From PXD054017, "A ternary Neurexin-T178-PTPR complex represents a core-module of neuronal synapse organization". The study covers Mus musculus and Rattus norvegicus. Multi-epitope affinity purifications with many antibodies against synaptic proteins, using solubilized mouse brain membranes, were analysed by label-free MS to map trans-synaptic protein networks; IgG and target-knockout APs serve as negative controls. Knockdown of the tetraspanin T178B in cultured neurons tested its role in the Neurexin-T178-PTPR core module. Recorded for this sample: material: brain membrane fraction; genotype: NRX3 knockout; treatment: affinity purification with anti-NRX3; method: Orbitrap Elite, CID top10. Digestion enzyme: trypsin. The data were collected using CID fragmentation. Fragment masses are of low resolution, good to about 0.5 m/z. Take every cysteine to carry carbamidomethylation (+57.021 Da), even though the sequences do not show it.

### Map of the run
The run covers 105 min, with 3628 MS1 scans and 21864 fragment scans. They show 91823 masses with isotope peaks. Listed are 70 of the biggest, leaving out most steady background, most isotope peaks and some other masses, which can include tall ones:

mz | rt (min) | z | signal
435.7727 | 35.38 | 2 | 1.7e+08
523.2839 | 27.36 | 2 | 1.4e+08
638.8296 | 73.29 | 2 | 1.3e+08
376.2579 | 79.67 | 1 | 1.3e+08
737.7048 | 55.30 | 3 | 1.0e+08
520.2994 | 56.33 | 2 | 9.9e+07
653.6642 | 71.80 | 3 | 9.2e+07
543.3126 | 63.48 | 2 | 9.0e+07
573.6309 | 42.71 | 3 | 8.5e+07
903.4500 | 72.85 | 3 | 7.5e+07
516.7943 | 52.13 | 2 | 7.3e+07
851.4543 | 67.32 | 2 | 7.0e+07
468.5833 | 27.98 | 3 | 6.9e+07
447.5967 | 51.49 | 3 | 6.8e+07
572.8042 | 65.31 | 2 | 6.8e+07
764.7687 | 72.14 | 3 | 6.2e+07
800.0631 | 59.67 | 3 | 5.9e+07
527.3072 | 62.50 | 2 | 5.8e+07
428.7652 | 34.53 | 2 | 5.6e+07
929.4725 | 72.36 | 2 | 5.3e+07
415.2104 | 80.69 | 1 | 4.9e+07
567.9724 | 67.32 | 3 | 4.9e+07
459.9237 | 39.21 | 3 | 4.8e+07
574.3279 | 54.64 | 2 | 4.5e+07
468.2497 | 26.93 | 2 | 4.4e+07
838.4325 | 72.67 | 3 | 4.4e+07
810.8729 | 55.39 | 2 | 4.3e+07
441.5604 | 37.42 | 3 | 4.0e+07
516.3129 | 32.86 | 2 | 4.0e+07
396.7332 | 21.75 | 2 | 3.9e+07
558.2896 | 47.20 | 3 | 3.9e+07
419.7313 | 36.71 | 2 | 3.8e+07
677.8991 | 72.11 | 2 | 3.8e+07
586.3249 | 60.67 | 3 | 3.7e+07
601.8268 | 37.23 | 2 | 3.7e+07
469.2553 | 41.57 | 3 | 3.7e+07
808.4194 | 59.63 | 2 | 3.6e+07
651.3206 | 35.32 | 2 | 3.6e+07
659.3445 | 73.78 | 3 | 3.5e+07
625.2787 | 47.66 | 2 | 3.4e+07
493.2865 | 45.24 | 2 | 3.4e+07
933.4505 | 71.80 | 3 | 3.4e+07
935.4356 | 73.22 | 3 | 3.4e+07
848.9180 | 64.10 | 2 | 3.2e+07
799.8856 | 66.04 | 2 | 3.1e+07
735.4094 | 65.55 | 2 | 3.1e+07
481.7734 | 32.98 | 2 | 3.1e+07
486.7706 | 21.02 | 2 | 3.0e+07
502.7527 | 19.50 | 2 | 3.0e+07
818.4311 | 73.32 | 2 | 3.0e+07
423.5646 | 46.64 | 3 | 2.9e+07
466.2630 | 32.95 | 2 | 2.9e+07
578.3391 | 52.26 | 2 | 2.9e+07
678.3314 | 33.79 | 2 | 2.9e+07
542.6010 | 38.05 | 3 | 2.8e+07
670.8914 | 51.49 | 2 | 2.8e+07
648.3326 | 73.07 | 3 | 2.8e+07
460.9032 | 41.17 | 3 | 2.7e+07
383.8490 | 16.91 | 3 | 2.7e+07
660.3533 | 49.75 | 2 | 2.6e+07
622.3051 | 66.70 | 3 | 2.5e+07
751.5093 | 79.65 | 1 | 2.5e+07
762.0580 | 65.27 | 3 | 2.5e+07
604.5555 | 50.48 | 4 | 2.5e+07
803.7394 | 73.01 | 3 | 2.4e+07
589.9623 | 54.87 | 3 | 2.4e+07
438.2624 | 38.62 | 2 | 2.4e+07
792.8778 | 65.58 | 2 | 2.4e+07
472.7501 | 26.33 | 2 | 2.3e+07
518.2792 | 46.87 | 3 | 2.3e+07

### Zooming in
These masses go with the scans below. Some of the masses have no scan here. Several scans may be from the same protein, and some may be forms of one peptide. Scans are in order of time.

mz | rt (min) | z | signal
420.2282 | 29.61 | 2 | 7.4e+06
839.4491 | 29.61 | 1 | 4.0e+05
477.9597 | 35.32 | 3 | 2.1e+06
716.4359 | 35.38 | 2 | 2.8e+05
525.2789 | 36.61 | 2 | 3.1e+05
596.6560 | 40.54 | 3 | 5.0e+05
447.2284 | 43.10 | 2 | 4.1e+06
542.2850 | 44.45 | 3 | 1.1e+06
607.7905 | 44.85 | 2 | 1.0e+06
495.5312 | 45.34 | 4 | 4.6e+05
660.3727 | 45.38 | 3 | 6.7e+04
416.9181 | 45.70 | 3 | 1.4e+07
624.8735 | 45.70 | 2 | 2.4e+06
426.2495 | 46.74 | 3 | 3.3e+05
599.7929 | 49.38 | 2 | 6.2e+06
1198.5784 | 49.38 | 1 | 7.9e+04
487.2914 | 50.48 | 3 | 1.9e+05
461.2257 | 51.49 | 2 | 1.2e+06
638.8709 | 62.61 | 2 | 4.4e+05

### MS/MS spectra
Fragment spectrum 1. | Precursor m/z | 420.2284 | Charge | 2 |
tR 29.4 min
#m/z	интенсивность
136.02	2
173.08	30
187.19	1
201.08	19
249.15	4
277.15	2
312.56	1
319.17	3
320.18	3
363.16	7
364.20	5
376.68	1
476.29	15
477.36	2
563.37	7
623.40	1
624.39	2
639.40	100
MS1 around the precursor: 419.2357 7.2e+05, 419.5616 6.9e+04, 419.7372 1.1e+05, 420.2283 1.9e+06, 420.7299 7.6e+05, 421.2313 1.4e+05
Peptide matches:
- SLYLSEK, 98%
Protein: Metal transporter CNNM1 (Cnnm1, Q0GA42, Mus musculus)
Explained peaks:
* 173.08 = a2
* 201.08 = b2
* 320.18 = y5^2
* 363.16 = y3
* 364.20 = b3
* 476.29 = y4
* 639.40 = y5

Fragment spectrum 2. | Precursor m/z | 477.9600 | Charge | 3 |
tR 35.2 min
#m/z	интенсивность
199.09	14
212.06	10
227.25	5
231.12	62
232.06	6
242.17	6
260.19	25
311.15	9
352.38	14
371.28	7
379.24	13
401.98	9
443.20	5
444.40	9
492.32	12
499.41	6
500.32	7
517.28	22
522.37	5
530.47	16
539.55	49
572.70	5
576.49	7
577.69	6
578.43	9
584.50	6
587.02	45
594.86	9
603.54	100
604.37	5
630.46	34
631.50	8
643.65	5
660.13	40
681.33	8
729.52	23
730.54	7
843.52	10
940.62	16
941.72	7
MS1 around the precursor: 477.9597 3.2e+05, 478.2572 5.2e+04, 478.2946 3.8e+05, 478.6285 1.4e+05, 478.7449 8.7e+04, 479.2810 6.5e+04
Peptide matches:
- LLKHPNVIQELK, 99%
Protein: Metal transporter CNNM1 (Cnnm1, Q0GA42, Mus musculus) (or a close relative)
Explained peaks:
* 227.25 = b2
* 242.17 = y2-H2O
* 260.19 = y2
* 352.38 = b6^2
* 371.28 = y3-H2O
* 401.98 = b7^2
* 492.32 = b4
* 499.41 = y4-H2O
* 500.32 = y4-NH3
* 517.28 = y4
* 522.37 = b9^2
* 530.47 = y9-H2O^2
* 539.55 = y9^2
* 587.02 = b10^2
* 603.54 = y10^2
* 630.46 = y5
* 631.50 = y5 M+1
* 643.65 = b11^2
* 660.13 = y11^2
* 729.52 = y6
* 730.54 = y6 M+1
* 843.52 = y7
* 940.62 = y8
* 941.72 = y8 M+1

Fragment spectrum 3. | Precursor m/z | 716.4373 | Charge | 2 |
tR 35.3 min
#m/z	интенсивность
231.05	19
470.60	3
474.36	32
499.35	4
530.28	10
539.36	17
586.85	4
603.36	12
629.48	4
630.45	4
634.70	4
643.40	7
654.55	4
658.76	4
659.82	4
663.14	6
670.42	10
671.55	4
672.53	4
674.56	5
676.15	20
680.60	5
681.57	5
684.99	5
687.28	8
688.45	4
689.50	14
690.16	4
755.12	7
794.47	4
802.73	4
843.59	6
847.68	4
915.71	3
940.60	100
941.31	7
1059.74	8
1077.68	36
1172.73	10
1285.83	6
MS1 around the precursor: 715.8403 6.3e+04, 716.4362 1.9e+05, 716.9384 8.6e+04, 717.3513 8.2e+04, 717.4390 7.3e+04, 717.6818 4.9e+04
Same neutral mass as scan 2, in a different charge state and at about the same time. Shared peaks include scan 2's b11^2, y5, y7, y8, y9^2 and y10^2.
Peptide matches:
- LLKHPNVIQELK, 99%
Protein: Metal transporter CNNM1 (Cnnm1, Q0GA42, Mus musculus) (or a close relative)
Explained peaks:
* 474.36 = b4-H2O
* 499.35 = y4-H2O
* 530.28 = y9-H2O^2
* 539.36 = y9^2
* 603.36 = y10^2
* 630.45 = y5
* 643.40 = b11^2
* 802.73 = b7
* 843.59 = y7
* 915.71 = b8
* 940.60 = y8
* 1059.74 = y9-H2O
* 1077.68 = y9
* 1172.73 = b10
* 1285.83 = b11

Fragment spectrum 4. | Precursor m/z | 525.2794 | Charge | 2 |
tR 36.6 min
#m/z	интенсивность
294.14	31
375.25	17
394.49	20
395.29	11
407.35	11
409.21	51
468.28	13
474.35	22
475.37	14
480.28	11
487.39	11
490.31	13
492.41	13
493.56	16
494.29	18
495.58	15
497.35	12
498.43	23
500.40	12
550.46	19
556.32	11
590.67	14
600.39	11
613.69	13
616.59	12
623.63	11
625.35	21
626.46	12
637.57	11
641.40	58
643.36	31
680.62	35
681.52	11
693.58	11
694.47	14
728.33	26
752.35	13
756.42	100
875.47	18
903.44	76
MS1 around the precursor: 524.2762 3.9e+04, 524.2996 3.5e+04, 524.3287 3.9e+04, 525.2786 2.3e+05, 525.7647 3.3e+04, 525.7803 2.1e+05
Peptide matches:
- RHDFSLFK, 99%
Protein: Metal transporter CNNM1 (Cnnm1, Q0GA42, Mus musculus)
Explained peaks:
* 294.14 = b2 or y2
* 407.35 = y3
* 409.21 = b3
* 494.29 = y4
* 556.32 = b4
* 625.35 = b5-H2O
* 641.40 = y5
* 643.36 = b5
* 756.42 = y6
* 875.47 = y7-H2O or a7
* 903.44 = b7

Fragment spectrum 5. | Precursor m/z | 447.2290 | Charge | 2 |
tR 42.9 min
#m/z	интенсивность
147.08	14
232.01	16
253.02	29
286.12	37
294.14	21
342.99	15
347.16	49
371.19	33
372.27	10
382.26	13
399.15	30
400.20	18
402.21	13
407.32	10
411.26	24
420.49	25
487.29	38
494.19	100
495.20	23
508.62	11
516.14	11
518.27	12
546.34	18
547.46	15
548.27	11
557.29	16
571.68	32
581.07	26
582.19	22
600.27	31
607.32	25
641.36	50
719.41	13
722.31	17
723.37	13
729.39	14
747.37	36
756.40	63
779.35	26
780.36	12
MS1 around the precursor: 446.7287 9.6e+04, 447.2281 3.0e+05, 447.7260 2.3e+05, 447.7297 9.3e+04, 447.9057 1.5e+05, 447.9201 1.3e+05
Compared with scan 4, the neutral mass is about 156.10 Da lighter. The peaks in common include scan 4's y3, y4, y5 and y6. Moved by the same mass: scan 4's b3 to 253.02 (b2 here), b4 to 400.20 (b3 here), b5 to 487.29 (b4 here), b7 to 747.37 (b6 here).
Peptide matches:
- HDFSLFK, 99%
Protein: Metal transporter CNNM1 (Cnnm1, Q0GA42, Mus musculus)
Explained peaks:
* 147.08 = y1
* 253.02 = b2
* 294.14 = y2
* 400.20 = b3
* 407.32 = y3
* 487.29 = b4
* 494.19 = y4
* 495.20 = y4 M+1
* 600.27 = b5
* 641.36 = y5
* 729.39 = b6-H2O
* 747.37 = b6
* 756.40 = y6

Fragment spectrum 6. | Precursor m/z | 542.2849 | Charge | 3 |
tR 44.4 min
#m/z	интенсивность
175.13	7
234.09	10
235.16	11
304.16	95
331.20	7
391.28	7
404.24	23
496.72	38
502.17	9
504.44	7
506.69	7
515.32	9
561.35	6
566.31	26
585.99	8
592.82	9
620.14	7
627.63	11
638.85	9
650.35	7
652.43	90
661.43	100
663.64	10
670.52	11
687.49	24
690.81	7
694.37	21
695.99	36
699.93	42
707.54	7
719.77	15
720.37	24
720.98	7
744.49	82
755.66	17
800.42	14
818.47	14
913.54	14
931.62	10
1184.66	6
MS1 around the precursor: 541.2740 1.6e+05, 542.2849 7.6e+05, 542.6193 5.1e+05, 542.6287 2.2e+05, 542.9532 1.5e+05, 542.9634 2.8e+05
Peptide matches:
- HPNVIQELKFDER, 99%
Protein: Metal transporter CNNM1 (Cnnm1, Q0GA42, Mus musculus)
Explained peaks:
* 175.13 = y1
* 235.16 = b2
* 304.16 = y2
* 331.20 = b3-H2O
* 404.24 = y6^2
* 496.72 = y12^3
* 561.35 = b5
* 566.31 = y4
* 638.85 = y10^2
* 652.43 = b11-H2O^2
* 661.43 = b11^2
* 694.37 = y5
* 695.99 = y11^2
* 744.49 = y12^2
* 800.42 = b7-H2O
* 818.47 = b7
* 913.54 = b8-H2O
* 931.62 = b8

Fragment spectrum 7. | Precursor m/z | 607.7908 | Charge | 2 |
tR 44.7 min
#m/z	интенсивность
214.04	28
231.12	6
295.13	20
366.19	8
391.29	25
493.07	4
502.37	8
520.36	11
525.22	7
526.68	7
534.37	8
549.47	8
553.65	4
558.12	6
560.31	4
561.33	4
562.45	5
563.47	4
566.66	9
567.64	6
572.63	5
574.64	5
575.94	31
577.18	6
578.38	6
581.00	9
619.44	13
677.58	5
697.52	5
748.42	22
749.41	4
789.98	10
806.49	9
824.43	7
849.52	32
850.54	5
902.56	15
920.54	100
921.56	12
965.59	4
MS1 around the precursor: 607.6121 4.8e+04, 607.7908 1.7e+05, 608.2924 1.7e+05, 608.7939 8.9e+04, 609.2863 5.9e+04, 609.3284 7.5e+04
Peptide matches:
- FM[Oxidation]ATEVEPFK, 99%
Protein: Metal transporter CNNM1 (Cnnm1, Q0GA42, Mus musculus)
Explained peaks:
* 295.13 = b2
* 366.19 = b3
* 391.29 = y3
* 502.37 = y4-H2O
* 520.36 = y4
* 534.37 = y9^2
* 578.38 = b5-H2O
* 619.44 = y5
* 748.42 = y6
* 749.41 = y6 M+1
* 806.49 = b7-H2O
* 824.43 = b7
* 849.52 = y7
* 850.54 = y7 M+1
* 902.56 = y8-H2O
* 920.54 = y8

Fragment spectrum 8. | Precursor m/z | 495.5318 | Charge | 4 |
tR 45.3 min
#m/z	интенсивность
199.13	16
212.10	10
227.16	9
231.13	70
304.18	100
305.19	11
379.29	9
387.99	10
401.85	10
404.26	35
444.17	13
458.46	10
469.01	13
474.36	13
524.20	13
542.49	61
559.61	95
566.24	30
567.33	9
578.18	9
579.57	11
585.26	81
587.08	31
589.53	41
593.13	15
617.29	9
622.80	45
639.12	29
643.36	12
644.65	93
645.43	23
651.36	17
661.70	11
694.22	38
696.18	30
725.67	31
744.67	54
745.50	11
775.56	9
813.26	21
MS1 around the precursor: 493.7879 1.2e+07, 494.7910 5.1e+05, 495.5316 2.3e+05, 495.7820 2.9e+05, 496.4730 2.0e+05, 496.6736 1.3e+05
Against scan 6, this peptide measures about 354.27 Da heavier. The peaks in common include scan 6's y2, y4, y5, y6^2, y10^2, y11^2 and y12^2.
Peptide matches:
- LLKHPNVIQELKFDER, 99%
Protein: Metal transporter CNNM1 (Cnnm1, Q0GA42, Mus musculus)
Explained peaks:
* 199.13 = a2
* 227.16 = b2
* 304.18 = y2
* 401.85 = b7^2
* 404.26 = y6^2
* 458.46 = b8^2
* 469.01 = y7^2
* 474.36 = b4-H2O
* 542.49 = y13^3
* 559.61 = b14^3
* 566.24 = y4
* 567.33 = y4 M+1
* 585.26 = y14^3
* 587.08 = b10^2
* 589.53 = y9^2
* 622.80 = y15^3
* 639.12 = y10^2
* 643.36 = b11^2
* 694.22 = y5
* 696.18 = y11^2
* 744.67 = y12^2
* 813.26 = y13^2

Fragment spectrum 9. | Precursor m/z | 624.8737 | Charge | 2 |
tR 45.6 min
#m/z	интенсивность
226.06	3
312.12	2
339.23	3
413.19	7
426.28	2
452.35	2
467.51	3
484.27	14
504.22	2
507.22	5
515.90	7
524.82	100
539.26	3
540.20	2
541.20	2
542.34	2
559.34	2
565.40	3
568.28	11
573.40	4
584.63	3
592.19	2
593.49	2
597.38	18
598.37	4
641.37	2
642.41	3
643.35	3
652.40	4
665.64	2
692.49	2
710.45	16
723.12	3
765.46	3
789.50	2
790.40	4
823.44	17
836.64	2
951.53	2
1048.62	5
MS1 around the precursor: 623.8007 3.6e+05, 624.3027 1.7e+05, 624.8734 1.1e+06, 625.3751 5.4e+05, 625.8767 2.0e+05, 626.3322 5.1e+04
Peptide matches:
- ISPQLLLATHR, 99%
Protein: Metal transporter CNNM1 (Cnnm1, Q0GA42, Mus musculus)
Explained peaks:
* 312.12 = y2
* 413.19 = y3
* 426.28 = b4
* 484.27 = y4
* 524.82 = y9^2
* 539.26 = b5
* 559.34 = y10-H2O^2
* 568.28 = y10^2
* 597.38 = y5
* 598.37 = y5 M+1
* 652.40 = b6
* 710.45 = y6
* 765.46 = b7
* 823.44 = y7
* 1048.62 = y9

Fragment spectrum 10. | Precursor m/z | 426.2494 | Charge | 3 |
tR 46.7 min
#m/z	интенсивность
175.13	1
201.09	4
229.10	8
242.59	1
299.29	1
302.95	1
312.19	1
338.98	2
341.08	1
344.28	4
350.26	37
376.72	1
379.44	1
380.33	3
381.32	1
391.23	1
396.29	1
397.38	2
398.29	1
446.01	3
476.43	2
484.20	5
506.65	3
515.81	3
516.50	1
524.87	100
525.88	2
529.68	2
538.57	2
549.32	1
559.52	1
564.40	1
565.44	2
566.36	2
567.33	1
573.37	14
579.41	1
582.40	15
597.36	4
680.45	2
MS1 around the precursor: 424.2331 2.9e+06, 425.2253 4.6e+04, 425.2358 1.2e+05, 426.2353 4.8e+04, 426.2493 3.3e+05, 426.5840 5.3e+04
Relative to scan 9, the neutral mass is about 27.99 Da heavier. Recurring here: that scan's y4, y5 and y9^2. Moved by the same mass, divided by the ion's charge: scan 9's y10^2 to 582.40.
Peptide matches:
- IS[Formyl]PQLLLATHR, 85%
- other, 15%
Protein: Metal transporter CNNM1 (Cnnm1, Q0GA42, Mus musculus)
Explained peaks:
* 201.09 = a2
* 229.10 = b2
* 350.26 = y9^3
* 484.20 = y4
* 515.81 = y9-H2O^2
* 524.87 = y9^2
* 573.37 = y10-H2O^2
* 582.40 = y10^2
* 597.36 = y5

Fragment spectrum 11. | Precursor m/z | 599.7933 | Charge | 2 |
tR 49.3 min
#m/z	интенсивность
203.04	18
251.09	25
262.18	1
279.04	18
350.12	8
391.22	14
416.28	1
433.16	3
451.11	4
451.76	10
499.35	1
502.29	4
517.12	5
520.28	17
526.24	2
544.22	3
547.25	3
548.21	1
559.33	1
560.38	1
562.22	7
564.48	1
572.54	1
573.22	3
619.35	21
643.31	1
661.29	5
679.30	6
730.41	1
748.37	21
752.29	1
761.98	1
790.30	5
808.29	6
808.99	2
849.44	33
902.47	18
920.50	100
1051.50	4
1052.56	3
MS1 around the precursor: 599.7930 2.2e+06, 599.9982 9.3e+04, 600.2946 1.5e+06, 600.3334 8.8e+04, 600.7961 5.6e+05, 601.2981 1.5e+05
Relative to scan 7, the neutral mass is about 15.99 Da lighter. Recurring here: scan 7's y3, y4, y5, y6, y7 and y8. Shifted by that mass, divided by the ion's charge: that scan's b2 to 279.04, b3 to 350.12, b7 to 808.29, y9^2 to 526.24.
Peptide matches:
- FMATEVEPFK, 99%
Protein: Metal transporter CNNM1 (Cnnm1, Q0GA42, Mus musculus)
Explained peaks:
* 251.09 = a2
* 279.04 = b2
* 350.12 = b3
* 391.22 = y3
* 433.16 = b4-H2O
* 451.11 = b4
* 451.76 = y8-H2O^2
* 502.29 = y4-H2O
* 520.28 = y4
* 526.24 = y9^2
* 562.22 = b5-H2O
* 619.35 = y5
* 661.29 = b6-H2O
* 679.30 = b6
* 730.41 = y6-H2O
* 748.37 = y6
* 790.30 = b7-H2O
* 808.29 = b7
* 849.44 = y7
* 902.47 = y8-H2O
* 920.50 = y8
* 1051.50 = y9

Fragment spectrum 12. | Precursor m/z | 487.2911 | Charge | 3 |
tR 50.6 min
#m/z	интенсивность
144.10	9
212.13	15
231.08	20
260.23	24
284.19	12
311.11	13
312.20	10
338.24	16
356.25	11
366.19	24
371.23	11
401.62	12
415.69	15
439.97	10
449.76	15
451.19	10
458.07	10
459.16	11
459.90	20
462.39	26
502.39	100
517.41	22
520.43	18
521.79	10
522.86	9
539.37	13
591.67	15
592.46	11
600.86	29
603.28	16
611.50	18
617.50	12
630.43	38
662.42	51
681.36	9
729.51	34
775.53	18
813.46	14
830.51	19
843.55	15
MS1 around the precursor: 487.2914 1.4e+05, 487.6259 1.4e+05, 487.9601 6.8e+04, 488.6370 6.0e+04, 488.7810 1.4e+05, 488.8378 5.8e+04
Against scan 3, the neutral mass is about 27.99 Da heavier. Recurring here: that scan's y5, y7, y9^2 and y10^2. Shifted by that mass: that scan's b7 to 830.51.
Peptide matches:
- [Formyl]-LLKHPNVIQELK, 85%
- other, 15%
Protein: Metal transporter CNNM1 (Cnnm1, Q0GA42, Mus musculus) (or a close relative)
Explained peaks:
* 260.23 = y2
* 366.19 = b6^2 or b3-NH3
* 371.23 = y3-H2O
* 415.69 = b7^2
* 502.39 = b4-H2O
* 517.41 = y4
* 520.43 = b4
* 539.37 = y9^2
* 600.86 = b10^2
* 603.28 = y10^2
* 617.50 = b5
* 630.43 = y5
* 729.51 = y6
* 830.51 = b7
* 843.55 = y7

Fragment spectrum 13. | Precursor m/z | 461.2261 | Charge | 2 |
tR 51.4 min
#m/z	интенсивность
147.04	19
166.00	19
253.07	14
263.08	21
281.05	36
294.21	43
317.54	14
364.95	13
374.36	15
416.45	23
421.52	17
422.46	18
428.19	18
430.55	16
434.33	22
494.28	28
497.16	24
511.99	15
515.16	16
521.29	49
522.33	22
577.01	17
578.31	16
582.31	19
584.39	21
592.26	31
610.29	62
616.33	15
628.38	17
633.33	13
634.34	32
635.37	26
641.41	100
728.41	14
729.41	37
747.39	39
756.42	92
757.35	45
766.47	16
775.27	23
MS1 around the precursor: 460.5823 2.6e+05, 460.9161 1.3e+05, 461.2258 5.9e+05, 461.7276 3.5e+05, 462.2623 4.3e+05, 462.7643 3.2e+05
Relative to scan 5, the neutral mass is about 27.99 Da heavier. The peaks in common include scan 5's y1, y2, y4, y5 and y6. Moved by the same mass: scan 5's b2 to 281.05, b3 to 428.19, b4 to 515.16, b5 to 628.38, b6 to 775.27.
Peptide matches:
- [Formyl]-HDFSLFK, 85%
- other, 15%
Protein: Metal transporter CNNM1 (Cnnm1, Q0GA42, Mus musculus)
Explained peaks:
* 147.04 = y1
* 166.00 = b1
* 253.07 = a2
* 263.08 = b2-H2O
* 281.05 = b2
* 294.21 = y2
* 428.19 = b3
* 494.28 = y4
* 497.16 = b4-H2O
* 515.16 = b4
* 610.29 = b5-H2O
* 628.38 = b5
* 641.41 = y5
* 756.42 = y6
* 757.35 = y6 M+1
* 775.27 = b6

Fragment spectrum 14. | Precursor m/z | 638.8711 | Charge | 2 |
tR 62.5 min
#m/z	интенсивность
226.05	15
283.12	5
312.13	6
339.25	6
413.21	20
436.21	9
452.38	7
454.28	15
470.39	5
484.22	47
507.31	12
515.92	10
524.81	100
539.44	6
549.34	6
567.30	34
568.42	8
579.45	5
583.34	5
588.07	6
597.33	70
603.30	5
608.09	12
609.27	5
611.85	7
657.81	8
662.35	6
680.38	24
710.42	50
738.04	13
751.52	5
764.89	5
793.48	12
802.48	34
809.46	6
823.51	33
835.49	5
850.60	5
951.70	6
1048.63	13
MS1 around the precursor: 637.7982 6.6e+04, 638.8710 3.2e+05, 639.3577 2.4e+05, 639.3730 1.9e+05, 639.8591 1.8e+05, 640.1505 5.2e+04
Same neutral mass as scan 10, at another charge, but 16 min later. A modification may sit on another residue here, which would move the fragments between the two sites. The peaks in common include scan 10's y4, y5 and y9^2.
Peptide matches:
- [Formyl]-ISPQLLLATHR, 85%
- other, 15%
Protein: Metal transporter CNNM1 (Cnnm1, Q0GA42, Mus musculus)
Explained peaks:
* 312.13 = y2
* 413.21 = y3
* 436.21 = b4-H2O
* 454.28 = b4
* 484.22 = y4
* 515.92 = y9-H2O^2
* 524.81 = y9^2
* 549.34 = b5-H2O
* 567.30 = b5
* 568.42 = b5 M+1
* 579.45 = y5-H2O
* 597.33 = y5
* 662.35 = b6-H2O
* 680.38 = b6
* 710.42 = y6
* 793.48 = b7
* 823.51 = y7
* 951.70 = y8
* 1048.63 = y9

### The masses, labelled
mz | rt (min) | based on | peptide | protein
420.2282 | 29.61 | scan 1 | SLYLSEK | Cnnm1
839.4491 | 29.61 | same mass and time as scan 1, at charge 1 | SLYLSEK | Cnnm1
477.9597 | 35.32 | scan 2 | LLKHPNVIQELK | Cnnm1 (or a close relative)
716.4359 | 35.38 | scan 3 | LLKHPNVIQELK | Cnnm1 (or a close relative)
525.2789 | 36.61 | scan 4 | RHDFSLFK | Cnnm1
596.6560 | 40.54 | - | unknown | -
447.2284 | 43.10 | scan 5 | HDFSLFK | Cnnm1
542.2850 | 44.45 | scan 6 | HPNVIQELKFDER | Cnnm1
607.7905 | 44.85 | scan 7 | FM[Oxidation]ATEVEPFK | Cnnm1
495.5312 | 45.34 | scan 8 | LLKHPNVIQELKFDER | Cnnm1
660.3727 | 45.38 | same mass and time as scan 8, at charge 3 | LLKHPNVIQELKFDER | Cnnm1
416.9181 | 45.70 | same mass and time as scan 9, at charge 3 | ISPQLLLATHR | Cnnm1
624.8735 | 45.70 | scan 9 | ISPQLLLATHR | Cnnm1
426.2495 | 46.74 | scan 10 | IS[Formyl]PQLLLATHR | Cnnm1
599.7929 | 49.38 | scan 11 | FMATEVEPFK | Cnnm1
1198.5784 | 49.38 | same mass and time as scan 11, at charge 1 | FMATEVEPFK | Cnnm1
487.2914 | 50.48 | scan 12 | [Formyl]-LLKHPNVIQELK | Cnnm1 (or a close relative)
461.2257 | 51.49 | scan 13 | [Formyl]-HDFSLFK | Cnnm1
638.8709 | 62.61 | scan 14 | [Formyl]-ISPQLLLATHR | Cnnm1

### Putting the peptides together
- Scans 1, 2, 3, 4, 5, 6, 7, 8, 9, 10, 11, 12, 13 and 14: 8 peptides of Metal transporter CNNM1 (Cnnm1, Q0GA42, Mus musculus). These scans cover residues 588-595, 605-632 and 637-652 of its 951 residues. 1 of the peptides could also come from a close relative.